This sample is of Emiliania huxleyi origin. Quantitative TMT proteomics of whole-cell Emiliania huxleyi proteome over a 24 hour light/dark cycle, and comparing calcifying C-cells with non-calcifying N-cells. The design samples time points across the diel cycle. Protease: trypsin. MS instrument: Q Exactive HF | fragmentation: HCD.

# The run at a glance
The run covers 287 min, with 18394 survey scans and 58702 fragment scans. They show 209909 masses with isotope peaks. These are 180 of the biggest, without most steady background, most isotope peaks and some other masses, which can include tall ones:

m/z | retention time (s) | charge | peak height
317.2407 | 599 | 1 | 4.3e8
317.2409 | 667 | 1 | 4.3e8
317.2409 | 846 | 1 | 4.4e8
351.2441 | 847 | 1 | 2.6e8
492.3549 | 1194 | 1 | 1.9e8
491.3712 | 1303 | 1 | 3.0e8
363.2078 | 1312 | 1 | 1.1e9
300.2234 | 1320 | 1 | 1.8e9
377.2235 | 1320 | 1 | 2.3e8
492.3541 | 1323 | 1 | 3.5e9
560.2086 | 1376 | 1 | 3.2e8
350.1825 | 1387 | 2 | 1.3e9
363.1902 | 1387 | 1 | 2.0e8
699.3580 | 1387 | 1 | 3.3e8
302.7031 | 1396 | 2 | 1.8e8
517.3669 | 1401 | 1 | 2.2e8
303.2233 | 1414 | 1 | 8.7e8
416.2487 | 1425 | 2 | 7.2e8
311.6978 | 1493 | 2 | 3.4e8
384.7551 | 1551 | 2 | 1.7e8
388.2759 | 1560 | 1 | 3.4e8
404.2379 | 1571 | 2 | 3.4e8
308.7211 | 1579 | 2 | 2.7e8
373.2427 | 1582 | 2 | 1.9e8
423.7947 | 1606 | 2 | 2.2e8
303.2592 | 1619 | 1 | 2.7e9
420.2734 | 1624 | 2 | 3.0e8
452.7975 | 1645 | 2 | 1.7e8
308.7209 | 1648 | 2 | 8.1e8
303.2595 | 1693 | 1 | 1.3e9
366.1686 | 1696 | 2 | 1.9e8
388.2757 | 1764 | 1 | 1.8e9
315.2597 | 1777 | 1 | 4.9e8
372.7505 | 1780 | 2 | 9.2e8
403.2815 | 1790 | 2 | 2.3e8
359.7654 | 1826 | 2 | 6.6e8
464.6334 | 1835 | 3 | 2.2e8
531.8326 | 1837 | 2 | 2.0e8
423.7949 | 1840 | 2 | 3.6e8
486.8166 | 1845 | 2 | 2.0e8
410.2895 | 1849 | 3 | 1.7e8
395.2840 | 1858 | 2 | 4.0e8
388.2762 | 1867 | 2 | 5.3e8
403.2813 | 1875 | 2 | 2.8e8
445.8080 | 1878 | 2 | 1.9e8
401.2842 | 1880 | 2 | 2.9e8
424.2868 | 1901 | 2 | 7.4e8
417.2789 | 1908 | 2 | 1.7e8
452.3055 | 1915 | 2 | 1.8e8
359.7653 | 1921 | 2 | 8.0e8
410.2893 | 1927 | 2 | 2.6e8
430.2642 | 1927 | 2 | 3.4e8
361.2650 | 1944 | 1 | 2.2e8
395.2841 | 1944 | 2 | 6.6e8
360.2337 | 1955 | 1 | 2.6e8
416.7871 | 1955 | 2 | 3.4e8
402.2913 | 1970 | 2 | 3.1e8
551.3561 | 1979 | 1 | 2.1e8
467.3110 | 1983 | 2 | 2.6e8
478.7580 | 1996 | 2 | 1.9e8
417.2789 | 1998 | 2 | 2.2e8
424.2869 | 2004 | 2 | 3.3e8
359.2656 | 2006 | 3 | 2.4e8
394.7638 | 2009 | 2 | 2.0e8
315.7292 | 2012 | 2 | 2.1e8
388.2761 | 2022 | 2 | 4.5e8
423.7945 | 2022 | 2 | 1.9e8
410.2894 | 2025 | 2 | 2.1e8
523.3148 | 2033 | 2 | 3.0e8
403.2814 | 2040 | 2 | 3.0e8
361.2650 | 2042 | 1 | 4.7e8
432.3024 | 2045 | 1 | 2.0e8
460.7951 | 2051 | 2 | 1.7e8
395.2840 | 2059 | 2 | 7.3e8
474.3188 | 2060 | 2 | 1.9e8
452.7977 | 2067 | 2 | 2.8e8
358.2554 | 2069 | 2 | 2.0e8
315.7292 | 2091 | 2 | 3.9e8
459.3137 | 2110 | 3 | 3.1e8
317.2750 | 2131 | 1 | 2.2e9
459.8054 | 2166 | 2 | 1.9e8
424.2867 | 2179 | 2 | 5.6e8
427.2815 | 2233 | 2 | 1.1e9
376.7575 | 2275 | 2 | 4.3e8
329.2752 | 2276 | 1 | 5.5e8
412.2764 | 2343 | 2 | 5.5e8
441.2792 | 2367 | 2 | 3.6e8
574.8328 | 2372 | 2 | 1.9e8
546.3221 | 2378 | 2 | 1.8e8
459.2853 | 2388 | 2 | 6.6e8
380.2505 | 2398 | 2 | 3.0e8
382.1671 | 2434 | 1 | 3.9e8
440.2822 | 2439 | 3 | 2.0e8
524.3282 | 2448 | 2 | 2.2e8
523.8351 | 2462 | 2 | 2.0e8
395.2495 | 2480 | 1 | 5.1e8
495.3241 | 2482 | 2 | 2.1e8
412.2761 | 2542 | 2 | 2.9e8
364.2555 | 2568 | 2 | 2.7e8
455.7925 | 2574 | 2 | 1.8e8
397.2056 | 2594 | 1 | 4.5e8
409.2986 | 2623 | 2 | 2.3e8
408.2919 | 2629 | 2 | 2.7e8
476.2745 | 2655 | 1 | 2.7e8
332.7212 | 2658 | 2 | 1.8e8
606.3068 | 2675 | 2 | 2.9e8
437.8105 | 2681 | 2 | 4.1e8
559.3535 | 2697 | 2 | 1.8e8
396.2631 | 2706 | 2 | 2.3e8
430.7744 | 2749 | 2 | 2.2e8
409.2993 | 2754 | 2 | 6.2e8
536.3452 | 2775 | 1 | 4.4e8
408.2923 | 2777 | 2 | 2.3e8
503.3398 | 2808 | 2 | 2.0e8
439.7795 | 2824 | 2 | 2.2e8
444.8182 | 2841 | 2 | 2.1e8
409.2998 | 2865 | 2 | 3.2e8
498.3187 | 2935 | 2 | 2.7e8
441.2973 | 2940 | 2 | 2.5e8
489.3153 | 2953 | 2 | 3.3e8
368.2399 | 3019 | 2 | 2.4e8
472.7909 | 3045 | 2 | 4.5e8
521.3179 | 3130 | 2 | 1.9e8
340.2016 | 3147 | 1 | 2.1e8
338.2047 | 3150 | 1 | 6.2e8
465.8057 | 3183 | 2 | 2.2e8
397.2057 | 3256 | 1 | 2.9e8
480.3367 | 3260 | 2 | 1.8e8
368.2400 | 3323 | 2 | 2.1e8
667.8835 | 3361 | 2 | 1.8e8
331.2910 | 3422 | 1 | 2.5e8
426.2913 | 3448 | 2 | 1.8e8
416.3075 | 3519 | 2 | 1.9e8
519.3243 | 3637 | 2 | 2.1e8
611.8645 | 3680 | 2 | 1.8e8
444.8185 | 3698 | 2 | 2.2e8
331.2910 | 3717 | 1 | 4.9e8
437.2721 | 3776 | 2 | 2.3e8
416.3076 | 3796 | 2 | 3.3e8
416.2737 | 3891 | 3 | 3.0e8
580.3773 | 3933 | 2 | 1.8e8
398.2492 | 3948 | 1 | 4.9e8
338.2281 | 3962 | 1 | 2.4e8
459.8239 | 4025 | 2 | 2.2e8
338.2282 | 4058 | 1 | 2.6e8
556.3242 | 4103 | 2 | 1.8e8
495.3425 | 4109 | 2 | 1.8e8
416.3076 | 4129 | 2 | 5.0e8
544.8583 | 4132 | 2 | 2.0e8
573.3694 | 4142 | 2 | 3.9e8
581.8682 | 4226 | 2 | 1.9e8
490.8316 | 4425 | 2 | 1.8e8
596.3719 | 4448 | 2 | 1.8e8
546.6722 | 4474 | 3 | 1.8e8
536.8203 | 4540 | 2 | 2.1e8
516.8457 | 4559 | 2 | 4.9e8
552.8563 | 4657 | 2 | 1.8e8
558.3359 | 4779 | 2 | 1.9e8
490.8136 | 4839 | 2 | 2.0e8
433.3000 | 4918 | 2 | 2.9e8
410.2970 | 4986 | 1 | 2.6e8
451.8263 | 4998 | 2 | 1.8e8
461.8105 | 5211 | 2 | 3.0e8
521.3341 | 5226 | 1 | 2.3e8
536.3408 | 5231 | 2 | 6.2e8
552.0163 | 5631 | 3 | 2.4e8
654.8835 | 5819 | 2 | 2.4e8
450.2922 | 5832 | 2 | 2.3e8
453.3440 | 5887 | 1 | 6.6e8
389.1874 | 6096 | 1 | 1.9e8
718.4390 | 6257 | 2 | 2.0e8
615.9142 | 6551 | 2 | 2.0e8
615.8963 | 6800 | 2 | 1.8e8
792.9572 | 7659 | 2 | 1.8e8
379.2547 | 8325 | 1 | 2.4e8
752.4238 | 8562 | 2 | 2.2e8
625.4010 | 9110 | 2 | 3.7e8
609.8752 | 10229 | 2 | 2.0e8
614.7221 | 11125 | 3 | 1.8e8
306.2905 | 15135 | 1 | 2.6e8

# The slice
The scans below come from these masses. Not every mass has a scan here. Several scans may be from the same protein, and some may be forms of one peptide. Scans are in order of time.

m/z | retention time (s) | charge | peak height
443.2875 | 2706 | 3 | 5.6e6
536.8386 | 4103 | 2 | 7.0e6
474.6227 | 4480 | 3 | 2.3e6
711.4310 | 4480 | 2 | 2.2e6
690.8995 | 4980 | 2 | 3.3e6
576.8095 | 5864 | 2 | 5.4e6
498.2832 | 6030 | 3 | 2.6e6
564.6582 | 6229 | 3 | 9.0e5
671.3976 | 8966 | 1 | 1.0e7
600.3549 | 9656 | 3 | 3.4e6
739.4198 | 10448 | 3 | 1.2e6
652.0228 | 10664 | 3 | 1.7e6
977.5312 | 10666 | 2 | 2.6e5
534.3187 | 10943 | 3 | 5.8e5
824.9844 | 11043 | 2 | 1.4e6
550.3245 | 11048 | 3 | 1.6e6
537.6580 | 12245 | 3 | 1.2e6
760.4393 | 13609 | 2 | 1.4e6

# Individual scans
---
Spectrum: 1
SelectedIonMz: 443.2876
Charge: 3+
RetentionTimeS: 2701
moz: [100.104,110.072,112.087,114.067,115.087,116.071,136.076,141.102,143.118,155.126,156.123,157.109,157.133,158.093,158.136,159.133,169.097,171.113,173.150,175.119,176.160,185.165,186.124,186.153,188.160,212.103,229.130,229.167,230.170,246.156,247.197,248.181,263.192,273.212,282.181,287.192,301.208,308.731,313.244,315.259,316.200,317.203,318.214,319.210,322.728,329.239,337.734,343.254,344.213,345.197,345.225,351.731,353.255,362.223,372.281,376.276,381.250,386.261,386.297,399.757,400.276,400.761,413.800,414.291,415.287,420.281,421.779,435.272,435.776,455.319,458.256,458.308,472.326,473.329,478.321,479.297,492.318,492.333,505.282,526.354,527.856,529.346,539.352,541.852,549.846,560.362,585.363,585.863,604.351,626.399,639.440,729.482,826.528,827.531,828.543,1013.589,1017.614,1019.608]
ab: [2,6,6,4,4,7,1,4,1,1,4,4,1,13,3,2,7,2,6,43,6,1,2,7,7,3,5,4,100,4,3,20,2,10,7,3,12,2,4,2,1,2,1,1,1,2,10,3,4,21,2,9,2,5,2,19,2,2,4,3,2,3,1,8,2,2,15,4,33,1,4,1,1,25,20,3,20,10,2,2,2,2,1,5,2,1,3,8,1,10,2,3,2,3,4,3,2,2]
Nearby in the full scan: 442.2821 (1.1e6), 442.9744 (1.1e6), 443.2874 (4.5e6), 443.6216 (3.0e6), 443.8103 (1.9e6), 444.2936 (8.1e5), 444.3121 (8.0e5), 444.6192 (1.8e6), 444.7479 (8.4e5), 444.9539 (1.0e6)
Best candidate: [TMT6plex]-DK[TMT6plex]PALVAR
Posterior probability: 0.99
Explained peaks:
112.087  Imm-R-NH3
157.109  y1-H2O
158.093  y1-NH3
175.119  y1
229.130  y2-NH3
230.170  tag ion
246.156  y2
282.181  int. PAL
317.203  a1
345.197  b1
345.225  y3
351.731  b2++
381.250  int. PALV
435.776  b4++
458.308  y4
492.318  b5++
492.333  y7++
526.354  int. K[TMT6plex]PA
529.346  y5
541.852  b6++
626.399  y6
639.440  int. K[TMT6plex]PAL

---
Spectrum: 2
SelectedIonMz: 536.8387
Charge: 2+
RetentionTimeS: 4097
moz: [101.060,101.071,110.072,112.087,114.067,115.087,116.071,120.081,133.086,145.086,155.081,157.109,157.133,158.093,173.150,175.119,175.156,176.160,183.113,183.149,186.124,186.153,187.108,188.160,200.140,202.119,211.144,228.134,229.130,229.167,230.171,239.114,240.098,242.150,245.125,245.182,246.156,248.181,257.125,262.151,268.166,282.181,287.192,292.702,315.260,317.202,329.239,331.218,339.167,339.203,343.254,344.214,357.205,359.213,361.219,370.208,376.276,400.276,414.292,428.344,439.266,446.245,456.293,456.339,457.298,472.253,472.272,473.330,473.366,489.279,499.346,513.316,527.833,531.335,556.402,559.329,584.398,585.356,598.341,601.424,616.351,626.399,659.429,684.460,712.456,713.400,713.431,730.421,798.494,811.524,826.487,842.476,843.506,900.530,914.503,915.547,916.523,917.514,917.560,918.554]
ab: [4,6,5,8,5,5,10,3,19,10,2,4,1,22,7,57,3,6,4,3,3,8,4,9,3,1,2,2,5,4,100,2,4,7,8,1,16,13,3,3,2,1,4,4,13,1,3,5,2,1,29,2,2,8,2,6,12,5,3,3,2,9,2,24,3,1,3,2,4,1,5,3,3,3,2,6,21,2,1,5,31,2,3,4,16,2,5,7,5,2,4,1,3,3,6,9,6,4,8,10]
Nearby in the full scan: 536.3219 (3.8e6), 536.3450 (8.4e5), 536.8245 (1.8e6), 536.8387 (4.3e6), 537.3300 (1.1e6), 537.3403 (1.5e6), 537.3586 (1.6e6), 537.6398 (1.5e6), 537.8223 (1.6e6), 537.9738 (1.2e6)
Best candidate: [TMT6plex]-LLQQVSR
Posterior probability: 0.85
Alternatives: something unlisted (prob. 0.15)
Explained peaks:
101.071  Imm-Q
112.087  Imm-R-NH3
157.109  y1-H2O
158.093  y1-NH3
175.119  y1
230.171  tag ion
245.125  y2-NH3
262.151  y2
315.260  a1
343.254  b1
361.219  y3
370.208  int. LQQ
428.344  a2
456.339  b2
472.253  y4-NH3
489.279  y4
527.833  prec-H2O++
556.402  a3
584.398  b3
684.460  a4
712.456  b4
713.400  y6-NH3
730.421  y6
811.524  b5

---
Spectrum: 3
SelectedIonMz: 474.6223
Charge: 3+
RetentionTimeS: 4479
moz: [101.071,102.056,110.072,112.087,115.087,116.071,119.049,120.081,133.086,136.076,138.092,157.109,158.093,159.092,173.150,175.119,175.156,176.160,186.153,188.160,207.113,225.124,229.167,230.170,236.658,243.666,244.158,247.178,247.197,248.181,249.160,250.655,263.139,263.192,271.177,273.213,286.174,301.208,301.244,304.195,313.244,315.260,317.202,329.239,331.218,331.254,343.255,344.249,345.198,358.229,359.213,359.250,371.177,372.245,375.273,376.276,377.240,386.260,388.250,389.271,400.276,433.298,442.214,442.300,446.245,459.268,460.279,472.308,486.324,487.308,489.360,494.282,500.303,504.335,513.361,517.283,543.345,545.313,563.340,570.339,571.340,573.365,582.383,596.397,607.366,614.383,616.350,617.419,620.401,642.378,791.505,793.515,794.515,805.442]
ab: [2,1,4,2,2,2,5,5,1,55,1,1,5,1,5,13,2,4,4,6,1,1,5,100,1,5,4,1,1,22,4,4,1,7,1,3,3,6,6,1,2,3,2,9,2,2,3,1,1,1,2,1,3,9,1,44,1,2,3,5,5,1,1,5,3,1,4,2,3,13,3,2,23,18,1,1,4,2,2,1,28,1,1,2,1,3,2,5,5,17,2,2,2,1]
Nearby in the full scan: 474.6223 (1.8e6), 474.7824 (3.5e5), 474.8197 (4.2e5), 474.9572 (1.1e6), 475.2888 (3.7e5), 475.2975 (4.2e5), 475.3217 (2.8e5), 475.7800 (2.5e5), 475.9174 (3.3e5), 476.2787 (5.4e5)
Best candidate: [TMT6plex]-AAQAAYLQK[TMT6plex]
Posterior probability: 0.99
Explained peaks:
101.071  Imm-Q
136.076  Imm-Y
230.170  tag ion
244.158  y2-NH3++
273.213  a1
301.208  b1
344.249  a2
359.250  y1-NH3
372.245  b2
376.276  y1
472.308  a3
486.324  y2-H2O
487.308  y2-NH3
500.303  b3
504.335  y2
543.345  a4
571.340  b4
614.383  a5
617.419  y3
642.378  b5
805.442  b6

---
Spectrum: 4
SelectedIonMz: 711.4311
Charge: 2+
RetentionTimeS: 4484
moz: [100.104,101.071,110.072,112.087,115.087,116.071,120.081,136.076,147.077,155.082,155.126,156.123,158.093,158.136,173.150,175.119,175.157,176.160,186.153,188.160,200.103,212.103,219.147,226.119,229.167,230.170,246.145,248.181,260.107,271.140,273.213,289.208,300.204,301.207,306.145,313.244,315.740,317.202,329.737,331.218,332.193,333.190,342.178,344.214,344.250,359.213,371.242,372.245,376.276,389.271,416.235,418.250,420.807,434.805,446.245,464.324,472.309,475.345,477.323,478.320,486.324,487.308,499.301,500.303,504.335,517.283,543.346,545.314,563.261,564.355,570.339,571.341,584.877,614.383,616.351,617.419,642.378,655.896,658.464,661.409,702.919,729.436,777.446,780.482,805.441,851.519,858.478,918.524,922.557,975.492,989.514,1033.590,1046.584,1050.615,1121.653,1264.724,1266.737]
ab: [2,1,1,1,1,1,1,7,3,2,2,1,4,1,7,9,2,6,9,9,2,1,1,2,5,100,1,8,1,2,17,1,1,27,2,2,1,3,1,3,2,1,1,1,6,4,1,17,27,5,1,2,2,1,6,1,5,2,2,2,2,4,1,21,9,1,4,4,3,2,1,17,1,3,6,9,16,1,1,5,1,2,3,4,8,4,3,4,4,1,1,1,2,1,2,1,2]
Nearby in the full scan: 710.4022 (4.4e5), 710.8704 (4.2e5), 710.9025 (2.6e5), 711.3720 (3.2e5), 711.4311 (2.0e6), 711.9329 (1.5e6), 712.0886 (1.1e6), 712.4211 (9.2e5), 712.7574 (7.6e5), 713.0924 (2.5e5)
The same neutral mass as scan 3, at another charge and at about the same time. Shared peaks include scan 3's b2, b3, b4, b5, b6, y1, y2 and y3.
Best candidate: [TMT6plex]-AAQAAYLQK[TMT6plex]
Posterior probability: 0.99
Explained peaks:
101.071  Imm-Q
136.076  Imm-Y
200.103  int. AQ
230.170  tag ion
271.140  int. AQA
273.213  a1
301.207  b1
306.145  int. AAY
342.178  int. AQAA
344.250  a2
372.245  b2
376.276  y1
472.309  a3
486.324  y2-H2O
487.308  y2-NH3
500.303  b3
504.335  y2
543.346  a4
571.341  b4
614.383  a5
617.419  y3
642.378  b5
702.919  prec-NH3++
777.446  a6
780.482  y4
805.441  b6
851.519  y5
918.524  b7
922.557  y6
1033.590  y7-NH3
1046.584  b8
1050.615  y7
1121.653  y8

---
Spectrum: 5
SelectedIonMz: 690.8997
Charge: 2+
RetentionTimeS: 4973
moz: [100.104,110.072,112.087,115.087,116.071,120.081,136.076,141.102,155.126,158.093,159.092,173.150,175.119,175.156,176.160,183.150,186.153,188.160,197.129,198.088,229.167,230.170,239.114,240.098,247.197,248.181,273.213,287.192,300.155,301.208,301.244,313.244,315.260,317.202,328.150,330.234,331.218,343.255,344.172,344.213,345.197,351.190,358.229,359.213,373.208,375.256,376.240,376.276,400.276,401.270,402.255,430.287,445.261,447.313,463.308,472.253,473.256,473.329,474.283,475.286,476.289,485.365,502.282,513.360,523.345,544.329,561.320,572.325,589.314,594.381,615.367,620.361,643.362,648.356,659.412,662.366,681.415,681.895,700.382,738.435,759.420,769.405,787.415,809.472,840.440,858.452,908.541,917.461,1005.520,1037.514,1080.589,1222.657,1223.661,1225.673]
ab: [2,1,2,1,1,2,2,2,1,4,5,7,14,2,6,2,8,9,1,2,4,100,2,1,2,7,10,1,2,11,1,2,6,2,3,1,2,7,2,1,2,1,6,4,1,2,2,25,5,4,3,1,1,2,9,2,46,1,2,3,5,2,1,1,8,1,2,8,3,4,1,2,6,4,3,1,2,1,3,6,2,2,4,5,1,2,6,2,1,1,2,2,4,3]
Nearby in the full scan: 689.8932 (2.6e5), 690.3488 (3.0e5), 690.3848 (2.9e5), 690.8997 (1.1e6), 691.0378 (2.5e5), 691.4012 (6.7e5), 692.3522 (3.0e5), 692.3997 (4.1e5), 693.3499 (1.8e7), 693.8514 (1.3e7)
Best candidate: [TMT6plex]-ATDAQAAFK[TMT6plex]
Posterior probability: 0.50
Alternatives: something unlisted (prob. 0.50)
Explained peaks:
120.081  Imm-F
230.170  tag ion
273.213  a1
301.208  b1
376.276  y1
402.255  b2
523.345  y2
594.381  y3
681.895  prec-H2O++
759.420  a6
769.405  b6-H2O
787.415  b6
840.440  b7-H2O
858.452  b7
1005.520  b8
1080.589  y8

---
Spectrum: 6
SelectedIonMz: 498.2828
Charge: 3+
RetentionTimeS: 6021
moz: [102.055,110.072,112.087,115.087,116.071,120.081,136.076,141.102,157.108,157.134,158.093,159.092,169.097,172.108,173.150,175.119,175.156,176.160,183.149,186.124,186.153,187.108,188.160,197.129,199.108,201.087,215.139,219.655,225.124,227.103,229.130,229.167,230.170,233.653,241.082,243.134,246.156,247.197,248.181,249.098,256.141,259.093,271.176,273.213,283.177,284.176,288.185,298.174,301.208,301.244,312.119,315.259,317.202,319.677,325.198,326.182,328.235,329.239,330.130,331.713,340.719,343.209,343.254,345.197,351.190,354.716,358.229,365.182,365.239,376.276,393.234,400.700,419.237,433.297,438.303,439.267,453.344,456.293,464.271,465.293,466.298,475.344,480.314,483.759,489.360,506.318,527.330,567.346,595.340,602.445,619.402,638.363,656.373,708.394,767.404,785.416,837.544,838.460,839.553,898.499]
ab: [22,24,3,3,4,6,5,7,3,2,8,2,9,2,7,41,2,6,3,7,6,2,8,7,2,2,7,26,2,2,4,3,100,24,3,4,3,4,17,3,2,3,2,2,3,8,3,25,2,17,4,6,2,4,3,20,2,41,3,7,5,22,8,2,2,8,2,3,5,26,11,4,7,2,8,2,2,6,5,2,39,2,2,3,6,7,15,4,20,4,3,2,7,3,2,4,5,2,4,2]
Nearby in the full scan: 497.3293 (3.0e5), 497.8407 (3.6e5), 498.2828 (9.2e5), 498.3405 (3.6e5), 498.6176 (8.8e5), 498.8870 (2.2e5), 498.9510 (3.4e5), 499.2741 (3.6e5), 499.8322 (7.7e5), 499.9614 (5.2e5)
Best candidate: [TMT6plex]-VHELEEALPAR
Posterior probability: 0.99
Explained peaks:
102.055  Imm-E
110.072  Imm-H
112.087  Imm-R-NH3
141.102  int. PA-CO
157.108  y1-H2O
158.093  y1-NH3
169.097  int. PA
172.108  y3++
175.119  y1
201.087  int. EA
215.139  int. EL-CO
225.124  int. EL-H2O
229.130  y2-NH3
230.170  tag ion
233.653  b2++
241.082  int. EE-H2O
243.134  int. EL
246.156  y2
259.093  int. EE
298.174  b3++
301.244  a1
312.119  int. EEA-H2O
325.198  y3-H2O
326.182  y3-NH3
329.239  b1
330.130  int. EEA
343.209  y3
354.716  b4++
419.237  b5++
438.303  a2
439.267  y4-NH3
456.293  y4
466.298  b2
483.759  b6++
527.330  y5
567.346  a3
595.340  b3
638.363  y6-H2O
656.373  y6
767.404  y7-H2O
785.416  y7
898.499  y8

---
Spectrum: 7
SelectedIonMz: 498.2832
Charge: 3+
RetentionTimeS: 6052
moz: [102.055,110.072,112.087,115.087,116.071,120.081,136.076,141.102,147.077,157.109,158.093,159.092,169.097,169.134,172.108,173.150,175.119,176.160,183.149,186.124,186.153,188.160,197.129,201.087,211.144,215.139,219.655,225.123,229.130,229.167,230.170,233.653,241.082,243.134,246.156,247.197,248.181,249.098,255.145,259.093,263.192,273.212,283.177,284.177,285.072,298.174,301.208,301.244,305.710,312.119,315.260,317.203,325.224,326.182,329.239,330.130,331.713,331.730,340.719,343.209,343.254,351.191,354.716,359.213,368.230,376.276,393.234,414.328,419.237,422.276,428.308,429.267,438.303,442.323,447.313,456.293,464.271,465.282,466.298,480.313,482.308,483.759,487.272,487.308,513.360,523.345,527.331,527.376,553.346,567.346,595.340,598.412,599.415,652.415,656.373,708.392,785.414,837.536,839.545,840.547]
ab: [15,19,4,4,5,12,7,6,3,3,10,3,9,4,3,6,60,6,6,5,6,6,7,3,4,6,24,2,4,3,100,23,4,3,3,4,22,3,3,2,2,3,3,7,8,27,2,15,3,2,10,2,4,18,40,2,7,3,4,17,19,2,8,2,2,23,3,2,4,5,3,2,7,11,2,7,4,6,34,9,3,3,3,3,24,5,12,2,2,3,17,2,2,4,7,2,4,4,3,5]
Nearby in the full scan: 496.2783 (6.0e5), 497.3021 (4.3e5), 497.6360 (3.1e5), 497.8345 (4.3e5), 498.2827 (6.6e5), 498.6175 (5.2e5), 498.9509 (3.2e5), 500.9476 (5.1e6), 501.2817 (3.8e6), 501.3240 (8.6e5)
The same precursor as scan 6. Recurring here: that scan's y1, y2, y3, y3++, y4, y5, y6 and y7.
Best candidate: [TMT6plex]-VHELEEALPAR
Posterior probability: 0.99
Explained peaks:
102.055  Imm-E
110.072  Imm-H
112.087  Imm-R-NH3
157.109  y1-H2O
158.093  y1-NH3
172.108  y3++
175.119  y1
229.130  y2-NH3
230.170  tag ion
233.653  b2++
246.156  y2
298.174  b3++
301.244  a1
312.119  int. EEA-H2O
326.182  y3-NH3
329.239  b1
330.130  int. EEA
343.209  y3
354.716  b4++
419.237  b5++
438.303  a2
456.293  y4
466.298  b2
483.759  b6++
527.331  y5
567.346  a3
595.340  b3
656.373  y6
785.414  y7

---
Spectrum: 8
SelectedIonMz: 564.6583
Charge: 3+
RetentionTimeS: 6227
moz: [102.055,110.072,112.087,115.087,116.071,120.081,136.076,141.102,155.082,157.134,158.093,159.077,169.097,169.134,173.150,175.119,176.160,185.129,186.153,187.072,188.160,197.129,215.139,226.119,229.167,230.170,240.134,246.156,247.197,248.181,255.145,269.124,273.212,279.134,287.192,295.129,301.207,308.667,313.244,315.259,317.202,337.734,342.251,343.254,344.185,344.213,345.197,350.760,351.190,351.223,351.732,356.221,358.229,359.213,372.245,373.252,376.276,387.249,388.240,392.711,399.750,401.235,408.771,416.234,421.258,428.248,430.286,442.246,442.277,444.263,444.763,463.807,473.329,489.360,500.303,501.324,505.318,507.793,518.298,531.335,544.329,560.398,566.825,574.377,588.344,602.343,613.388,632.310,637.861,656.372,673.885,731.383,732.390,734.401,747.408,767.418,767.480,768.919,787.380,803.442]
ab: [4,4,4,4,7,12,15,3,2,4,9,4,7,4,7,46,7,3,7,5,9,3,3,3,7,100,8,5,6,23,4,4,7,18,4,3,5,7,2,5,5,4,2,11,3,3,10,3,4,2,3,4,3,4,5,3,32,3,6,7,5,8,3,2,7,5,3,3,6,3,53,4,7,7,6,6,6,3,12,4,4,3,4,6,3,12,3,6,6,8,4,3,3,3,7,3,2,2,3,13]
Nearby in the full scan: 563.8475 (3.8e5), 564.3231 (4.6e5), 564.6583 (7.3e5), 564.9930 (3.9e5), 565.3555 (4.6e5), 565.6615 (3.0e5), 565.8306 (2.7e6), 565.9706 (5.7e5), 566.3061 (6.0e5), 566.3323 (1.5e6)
Best candidate: [TMT6plex]-DK[TMT6plex]ADFPAALER as its M+1 isotope
Posterior probability: 0.99
Explained peaks:
102.055  Imm-E
112.087  Imm-R-NH3
120.081  Imm-F
158.093  y1-NH3
175.119  y1
230.170  tag ion
240.134  int. PAA
317.202  a1
345.197  b1
351.732  b2++
387.249  b3++
444.763  b4++
518.298  b5++
544.329  int. K[TMT6plex]AD
566.825  b6++
602.343  b7++
637.861  b8++
656.372  y6
673.885  y10++
803.442  y7

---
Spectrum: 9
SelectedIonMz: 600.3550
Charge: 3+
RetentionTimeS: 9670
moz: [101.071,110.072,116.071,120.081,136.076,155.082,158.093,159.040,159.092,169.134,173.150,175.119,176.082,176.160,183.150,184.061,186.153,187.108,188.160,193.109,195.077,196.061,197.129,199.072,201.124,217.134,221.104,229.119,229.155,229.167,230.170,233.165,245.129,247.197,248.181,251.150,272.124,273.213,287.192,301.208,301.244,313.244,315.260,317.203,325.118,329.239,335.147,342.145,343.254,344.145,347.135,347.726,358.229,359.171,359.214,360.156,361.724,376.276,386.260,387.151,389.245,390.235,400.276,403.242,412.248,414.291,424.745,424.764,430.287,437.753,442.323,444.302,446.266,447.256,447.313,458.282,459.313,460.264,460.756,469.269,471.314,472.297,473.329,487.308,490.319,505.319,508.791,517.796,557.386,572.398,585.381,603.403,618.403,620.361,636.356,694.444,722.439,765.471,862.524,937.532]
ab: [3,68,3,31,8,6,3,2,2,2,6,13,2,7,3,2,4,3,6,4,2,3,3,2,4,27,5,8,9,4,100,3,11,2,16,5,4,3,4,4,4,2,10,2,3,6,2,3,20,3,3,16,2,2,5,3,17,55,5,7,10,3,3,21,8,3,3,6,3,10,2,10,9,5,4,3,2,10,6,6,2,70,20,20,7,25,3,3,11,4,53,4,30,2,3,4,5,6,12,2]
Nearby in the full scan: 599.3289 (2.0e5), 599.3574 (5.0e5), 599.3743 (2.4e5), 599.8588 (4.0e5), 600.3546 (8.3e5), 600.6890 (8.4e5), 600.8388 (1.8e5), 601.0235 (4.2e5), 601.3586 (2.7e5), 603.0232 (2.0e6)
Best candidate: [TMT6plex]-LELHTNPFLEK[TMT6plex]
Posterior probability: 0.99
Explained peaks:
110.072  Imm-H
120.081  Imm-F
217.134  int. PF-CO
230.170  tag ion
245.129  int. PF
251.150  int. LH
315.260  a1
343.254  b1
359.171  int. NPF
361.724  b4++
376.276  y1
403.242  b5-H2O++
412.248  b5++
444.302  a2
460.264  b6-H2O++
460.756  b6-NH3++
469.269  b6++
472.297  b2
487.308  y2-H2O
505.319  y2
508.791  b7-H2O++
517.796  b7++
557.386  a3
585.381  b3
618.403  y3
694.444  a4
722.439  b4
765.471  y4
862.524  y5
937.532  b6

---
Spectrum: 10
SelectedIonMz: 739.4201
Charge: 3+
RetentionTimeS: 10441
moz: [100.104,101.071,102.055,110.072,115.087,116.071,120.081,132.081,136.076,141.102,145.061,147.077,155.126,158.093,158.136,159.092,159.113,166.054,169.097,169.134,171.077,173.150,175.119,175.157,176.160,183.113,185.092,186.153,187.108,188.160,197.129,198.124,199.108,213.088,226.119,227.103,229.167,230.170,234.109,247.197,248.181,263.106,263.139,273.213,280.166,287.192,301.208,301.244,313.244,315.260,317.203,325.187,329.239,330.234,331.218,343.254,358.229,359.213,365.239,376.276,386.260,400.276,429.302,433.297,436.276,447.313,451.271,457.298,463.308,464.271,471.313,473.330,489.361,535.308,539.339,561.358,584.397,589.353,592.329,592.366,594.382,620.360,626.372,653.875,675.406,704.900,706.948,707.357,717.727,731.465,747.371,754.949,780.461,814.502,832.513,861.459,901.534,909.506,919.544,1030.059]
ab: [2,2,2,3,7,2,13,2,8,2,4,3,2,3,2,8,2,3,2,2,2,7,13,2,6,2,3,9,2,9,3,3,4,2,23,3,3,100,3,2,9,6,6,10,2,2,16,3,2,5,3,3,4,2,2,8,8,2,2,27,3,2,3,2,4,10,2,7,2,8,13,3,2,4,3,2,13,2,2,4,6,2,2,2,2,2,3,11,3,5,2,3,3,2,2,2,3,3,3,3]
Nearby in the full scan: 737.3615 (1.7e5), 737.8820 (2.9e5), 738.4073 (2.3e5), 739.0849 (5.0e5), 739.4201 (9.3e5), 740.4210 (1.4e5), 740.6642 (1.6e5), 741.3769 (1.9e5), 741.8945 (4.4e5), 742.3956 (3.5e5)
Best candidate: [TMT6plex]-AYAGDLK[TMT6plex]EEWFAK[TMT6plex] as its M+1 isotope
Posterior probability: 0.99
Explained peaks:
102.055  Imm-E
120.081  Imm-F
136.076  Imm-Y
159.092  Imm-W
230.170  tag ion
273.213  a1
301.208  b1
376.276  y1
429.302  y2-H2O
436.276  a2
447.313  y2
464.271  b2
535.308  b3
589.353  b7++
592.329  b4
594.382  y3
653.875  b8++
707.357  b5
754.949  y8++
780.461  y4
909.506  y5

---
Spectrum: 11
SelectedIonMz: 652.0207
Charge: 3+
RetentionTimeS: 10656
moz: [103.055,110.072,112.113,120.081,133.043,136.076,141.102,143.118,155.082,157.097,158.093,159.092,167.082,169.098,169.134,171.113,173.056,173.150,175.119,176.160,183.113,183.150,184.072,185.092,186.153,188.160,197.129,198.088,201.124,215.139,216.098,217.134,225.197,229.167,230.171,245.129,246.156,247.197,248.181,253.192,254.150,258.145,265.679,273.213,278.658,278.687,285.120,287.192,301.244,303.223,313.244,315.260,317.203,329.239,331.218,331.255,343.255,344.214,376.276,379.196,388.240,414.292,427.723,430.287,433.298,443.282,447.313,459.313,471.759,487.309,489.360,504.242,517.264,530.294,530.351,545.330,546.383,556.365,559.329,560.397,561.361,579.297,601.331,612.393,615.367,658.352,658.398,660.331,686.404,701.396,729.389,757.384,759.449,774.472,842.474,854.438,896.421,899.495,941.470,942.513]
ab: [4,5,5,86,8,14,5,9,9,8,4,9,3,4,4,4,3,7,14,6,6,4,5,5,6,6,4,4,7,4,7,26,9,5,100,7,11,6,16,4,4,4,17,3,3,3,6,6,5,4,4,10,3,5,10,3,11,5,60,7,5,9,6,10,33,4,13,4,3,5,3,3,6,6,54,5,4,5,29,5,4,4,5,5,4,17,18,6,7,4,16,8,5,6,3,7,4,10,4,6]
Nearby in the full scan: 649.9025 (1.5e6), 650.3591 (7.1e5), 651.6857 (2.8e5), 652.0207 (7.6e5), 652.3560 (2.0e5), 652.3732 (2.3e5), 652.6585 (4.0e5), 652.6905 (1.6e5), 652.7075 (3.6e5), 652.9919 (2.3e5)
Best candidate: [TMT6plex]-TVEVTNC[Carbamidomethyl]FPFPGK[TMT6plex]
Posterior probability: 0.85
Alternatives: [TMT6plex]-GGWAGALGISPPGVEEAR as its M+1 isotope (prob. 0.05)
The fragments do not clearly separate these candidates.
Explained peaks (first sequence):
120.081  Imm-F
133.043  Imm-C(cam)
230.171  tag ion
265.679  y3++
303.223  a1
331.218  b1
376.276  y1
430.287  b2
433.298  y2
530.351  y3
559.329  b3
658.398  b4
759.449  b5
774.472  y5

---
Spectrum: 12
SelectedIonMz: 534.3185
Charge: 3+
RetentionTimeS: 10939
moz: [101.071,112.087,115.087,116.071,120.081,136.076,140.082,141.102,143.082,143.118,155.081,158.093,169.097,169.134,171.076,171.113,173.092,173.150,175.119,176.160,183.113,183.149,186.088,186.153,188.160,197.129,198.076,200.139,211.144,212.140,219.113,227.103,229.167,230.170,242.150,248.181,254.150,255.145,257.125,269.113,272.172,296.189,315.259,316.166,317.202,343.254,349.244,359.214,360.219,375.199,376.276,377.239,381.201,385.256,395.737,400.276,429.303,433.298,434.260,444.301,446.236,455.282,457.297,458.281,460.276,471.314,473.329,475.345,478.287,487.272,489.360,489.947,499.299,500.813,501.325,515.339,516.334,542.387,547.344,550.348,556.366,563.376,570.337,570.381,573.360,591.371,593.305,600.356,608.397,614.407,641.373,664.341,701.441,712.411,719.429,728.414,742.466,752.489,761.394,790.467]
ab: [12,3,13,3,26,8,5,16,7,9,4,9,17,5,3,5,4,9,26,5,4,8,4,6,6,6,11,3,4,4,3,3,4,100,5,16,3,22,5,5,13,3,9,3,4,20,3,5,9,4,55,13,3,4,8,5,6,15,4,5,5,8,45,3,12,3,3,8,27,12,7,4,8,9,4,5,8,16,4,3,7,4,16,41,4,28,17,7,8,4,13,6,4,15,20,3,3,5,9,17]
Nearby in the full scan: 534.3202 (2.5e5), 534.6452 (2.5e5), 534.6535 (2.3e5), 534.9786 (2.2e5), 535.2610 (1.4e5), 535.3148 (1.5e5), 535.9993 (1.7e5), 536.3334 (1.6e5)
Best candidate: [TMT6plex]-FTLQAVAAANLPR
Posterior probability: 0.99
Explained peaks:
101.071  Imm-Q
112.087  Imm-R-NH3
120.081  Imm-F
158.093  y1-NH3
175.119  y1
230.170  tag ion
242.150  int. AVA
255.145  y2-NH3
257.125  int. AAN
272.172  y2
349.244  a1
377.239  b1
385.256  y3
460.276  b2-H2O
478.287  b2
499.299  y4
563.376  a3
570.337  y5
573.360  b3-H2O
591.371  b3
641.373  y6
712.411  y7
719.429  b4
790.467  b5

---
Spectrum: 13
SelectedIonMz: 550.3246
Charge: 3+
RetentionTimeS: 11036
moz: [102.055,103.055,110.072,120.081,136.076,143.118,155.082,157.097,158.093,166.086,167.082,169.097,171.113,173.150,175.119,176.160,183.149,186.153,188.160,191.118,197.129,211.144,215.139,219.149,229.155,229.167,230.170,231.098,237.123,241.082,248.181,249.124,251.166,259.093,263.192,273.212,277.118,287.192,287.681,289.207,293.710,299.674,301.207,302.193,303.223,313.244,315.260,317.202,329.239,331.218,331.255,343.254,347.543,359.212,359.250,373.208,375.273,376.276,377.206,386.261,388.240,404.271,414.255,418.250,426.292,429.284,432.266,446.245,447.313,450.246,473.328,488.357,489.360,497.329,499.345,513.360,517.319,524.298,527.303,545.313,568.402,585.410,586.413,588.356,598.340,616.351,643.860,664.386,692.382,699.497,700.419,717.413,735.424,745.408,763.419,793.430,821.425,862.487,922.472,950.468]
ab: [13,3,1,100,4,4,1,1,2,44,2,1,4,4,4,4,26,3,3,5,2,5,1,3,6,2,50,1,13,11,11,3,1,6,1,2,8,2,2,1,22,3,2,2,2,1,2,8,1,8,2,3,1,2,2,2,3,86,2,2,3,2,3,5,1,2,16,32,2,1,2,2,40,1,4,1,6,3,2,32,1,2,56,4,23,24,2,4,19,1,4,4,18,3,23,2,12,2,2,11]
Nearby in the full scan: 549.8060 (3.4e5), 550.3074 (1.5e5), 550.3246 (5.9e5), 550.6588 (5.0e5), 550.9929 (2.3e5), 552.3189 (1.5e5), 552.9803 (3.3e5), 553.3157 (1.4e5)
Best candidate: [TMT6plex]-SEVFEELPLK[TMT6plex]
Posterior probability: 0.99
Explained peaks:
102.055  Imm-E
120.081  Imm-F
183.149  int. LP-CO
211.144  int. LP
230.170  tag ion
231.098  int. EE-CO
241.082  int. EE-H2O
249.124  int. FE-CO
259.093  int. EE
277.118  int. FE
289.207  a1
293.710  y3++
317.202  b1
359.250  y1-NH3
376.276  y1
418.250  a2
446.245  b2
489.360  y2
517.319  a3
527.303  b3-H2O
545.313  b3
568.402  y3-H2O
586.413  y3
664.386  a4
692.382  b4
699.497  y4
793.430  a5
821.425  b5
922.472  a6
950.468  b6

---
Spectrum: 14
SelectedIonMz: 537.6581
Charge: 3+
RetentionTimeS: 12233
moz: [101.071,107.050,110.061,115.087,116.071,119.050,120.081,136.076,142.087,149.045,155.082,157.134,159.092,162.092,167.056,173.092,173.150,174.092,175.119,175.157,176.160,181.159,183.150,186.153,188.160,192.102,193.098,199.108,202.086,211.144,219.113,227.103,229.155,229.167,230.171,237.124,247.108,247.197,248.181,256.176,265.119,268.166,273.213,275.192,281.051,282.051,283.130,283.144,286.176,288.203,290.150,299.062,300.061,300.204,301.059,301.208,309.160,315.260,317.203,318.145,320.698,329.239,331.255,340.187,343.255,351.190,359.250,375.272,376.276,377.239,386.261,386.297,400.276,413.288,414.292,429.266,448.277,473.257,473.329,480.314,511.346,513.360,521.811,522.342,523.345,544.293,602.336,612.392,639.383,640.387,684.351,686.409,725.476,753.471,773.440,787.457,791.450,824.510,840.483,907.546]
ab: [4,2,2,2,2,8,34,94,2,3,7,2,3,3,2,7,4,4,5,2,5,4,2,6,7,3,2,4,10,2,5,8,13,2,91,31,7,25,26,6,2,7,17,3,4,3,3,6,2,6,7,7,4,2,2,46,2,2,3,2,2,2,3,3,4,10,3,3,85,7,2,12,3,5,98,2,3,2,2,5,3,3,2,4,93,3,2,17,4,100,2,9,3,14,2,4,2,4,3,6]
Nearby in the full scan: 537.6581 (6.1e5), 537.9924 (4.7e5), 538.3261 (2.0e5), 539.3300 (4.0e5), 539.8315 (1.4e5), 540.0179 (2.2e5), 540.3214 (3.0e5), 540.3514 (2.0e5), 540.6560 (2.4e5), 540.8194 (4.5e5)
Best candidate: [TMT6plex]-ALPELATYFK[TMT6plex]
Posterior probability: 0.99
Explained peaks:
120.081  Imm-F
136.076  Imm-Y
155.082  int. AT-H2O
173.092  int. AT
183.150  int. LP-CO
199.108  int. PE-CO
211.144  int. LP
227.103  int. PE
230.171  tag ion
237.124  int. TY-CO
247.108  int. TY-H2O
265.119  int. TY
268.166  int. LAT-H2O
273.213  a1
286.176  int. LAT
301.208  b1
340.187  int. LPE
359.250  y1-NH3
376.276  y1
386.297  a2
414.292  b2
511.346  b3
523.345  y2
612.392  a4
640.387  b4
686.409  y3
725.476  a5
753.471  b5
787.457  y4
824.510  b6
840.483  y5-H2O
907.546  b7-H2O

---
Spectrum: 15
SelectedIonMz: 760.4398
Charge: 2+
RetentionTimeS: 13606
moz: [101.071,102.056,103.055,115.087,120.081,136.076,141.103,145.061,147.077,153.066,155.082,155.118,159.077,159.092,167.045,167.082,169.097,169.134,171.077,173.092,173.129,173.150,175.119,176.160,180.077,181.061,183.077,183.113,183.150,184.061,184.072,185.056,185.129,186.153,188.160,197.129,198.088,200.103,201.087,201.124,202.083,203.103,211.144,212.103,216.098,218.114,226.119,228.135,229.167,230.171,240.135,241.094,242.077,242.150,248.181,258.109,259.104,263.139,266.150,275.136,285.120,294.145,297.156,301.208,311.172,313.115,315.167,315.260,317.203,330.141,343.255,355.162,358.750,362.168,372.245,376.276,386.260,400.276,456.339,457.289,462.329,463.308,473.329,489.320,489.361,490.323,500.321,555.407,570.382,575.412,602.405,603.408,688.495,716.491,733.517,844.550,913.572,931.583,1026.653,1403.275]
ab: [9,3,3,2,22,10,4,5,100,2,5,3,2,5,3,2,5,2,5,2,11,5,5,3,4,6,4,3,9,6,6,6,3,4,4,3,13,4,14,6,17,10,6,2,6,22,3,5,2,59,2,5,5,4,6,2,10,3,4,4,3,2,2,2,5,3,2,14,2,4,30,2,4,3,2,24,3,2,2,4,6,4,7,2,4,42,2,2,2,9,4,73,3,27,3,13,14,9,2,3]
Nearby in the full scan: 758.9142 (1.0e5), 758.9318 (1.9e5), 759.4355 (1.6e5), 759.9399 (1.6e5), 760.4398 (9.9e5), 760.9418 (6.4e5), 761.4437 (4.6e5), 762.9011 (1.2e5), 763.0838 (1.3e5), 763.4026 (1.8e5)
Best candidate: [TMT6plex]-LFLLQSLNSGAQ
Posterior probability: 0.99
Explained peaks:
101.071  Imm-Q
120.081  Imm-F
145.061  int. SG
147.077  y1
173.129  int. SL-CO
183.113  int. SL-H2O
184.072  int. NS-H2O
198.088  int. QS-H2O
200.103  y2-H2O
201.087  y2-NH3
201.124  int. SL
202.083  int. NS
216.098  int. QS
218.114  y2
228.135  int. LN
230.171  tag ion
241.094  int. NSG-H2O
242.150  int. LQ
258.109  y3-NH3
259.104  int. NSG
275.136  y3
297.156  int. SLN-H2O
315.167  int. SLN
315.260  a1
330.141  int. NSGA
343.255  b1
362.168  y4
462.329  a2
490.323  b2
575.412  a3
603.408  b3
688.495  a4
716.491  b4
844.550  b5
913.572  b6-H2O
931.583  b6
1026.653  b7-H2O

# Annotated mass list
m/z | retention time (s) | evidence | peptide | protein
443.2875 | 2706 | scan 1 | [TMT6plex]-DK[TMT6plex]PALVAR | glutathione transferase (A0A6V2S7A6)
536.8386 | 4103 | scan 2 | [TMT6plex]-LLQQVSR | Branched-chain-amino-acid transaminase (A0A7S3T9N7)
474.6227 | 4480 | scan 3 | [TMT6plex]-AAQAAYLQK[TMT6plex] | MPN domain-containing protein (A0A7S3T5H5)
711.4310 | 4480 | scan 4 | [TMT6plex]-AAQAAYLQK[TMT6plex] | MPN domain-containing protein (A0A7S3T5H5)
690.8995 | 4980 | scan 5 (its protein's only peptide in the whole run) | [TMT6plex]-ATDAQAAFK[TMT6plex] (uncertain) | J domain-containing protein (R1FPR6), if the peptide is right (rests on one peptide)
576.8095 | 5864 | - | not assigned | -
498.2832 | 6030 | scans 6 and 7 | [TMT6plex]-VHELEEALPAR | Branched-chain-amino-acid transaminase (A0A7S3T9N7)
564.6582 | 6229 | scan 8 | [TMT6plex]-DK[TMT6plex]ADFPAALER as its M+1 isotope | glutathione transferase (A0A6V2S7A6)
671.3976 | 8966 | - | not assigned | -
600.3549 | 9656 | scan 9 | [TMT6plex]-LELHTNPFLEK[TMT6plex] | MPN domain-containing protein (A0A7S3T5H5)
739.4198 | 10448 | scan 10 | [TMT6plex]-AYAGDLK[TMT6plex]EEWFAK[TMT6plex] as its M+1 isotope | glutathione transferase (A0A6V2S7A6)
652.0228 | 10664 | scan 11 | [TMT6plex]-TVEVTNC[Carbamidomethyl]FPFPGK[TMT6plex] | MPN domain-containing protein (A0A7S3T5H5)
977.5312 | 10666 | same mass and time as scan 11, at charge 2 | [TMT6plex]-TVEVTNC[Carbamidomethyl]FPFPGK[TMT6plex] | MPN domain-containing protein (A0A7S3T5H5)
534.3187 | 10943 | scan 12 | [TMT6plex]-FTLQAVAAANLPR | MPN domain-containing protein (A0A7S3T5H5)
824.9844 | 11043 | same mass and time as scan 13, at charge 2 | [TMT6plex]-SEVFEELPLK[TMT6plex] | MPN domain-containing protein (A0A7S3T5H5)
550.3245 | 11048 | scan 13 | [TMT6plex]-SEVFEELPLK[TMT6plex] | MPN domain-containing protein (A0A7S3T5H5)
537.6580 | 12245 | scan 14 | [TMT6plex]-ALPELATYFK[TMT6plex] | glutathione transferase (A0A6V2S7A6)
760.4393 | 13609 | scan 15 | [TMT6plex]-LFLLQSLNSGAQ | MPN domain-containing protein (A0A7S3T5H5)

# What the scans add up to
- Scans 1, 8, 10 and 14: 4 peptides of glutathione transferase (EHUX00137_LOCUS22215, A0A6V2S7A6). These scans cover residues 47-67, 135-145 and 214-223 of its 262 residues.
- Scans 2, 6 and 7: 2 peptides of Branched-chain-amino-acid transaminase (EHUX00137_LOCUS34647, A0A7S3T9N7). These scans cover residues 44-50 and 55-65 of its 406 residues.
- Scans 3, 4, 9, 11, 12, 13 and 15: 6 peptides of MPN domain-containing protein (EHUX00137_LOCUS32511, A0A7S3T5H5). These scans cover residues 67-79, 183-205, 235-245, 276-284 and 346-357 of its 357 residues.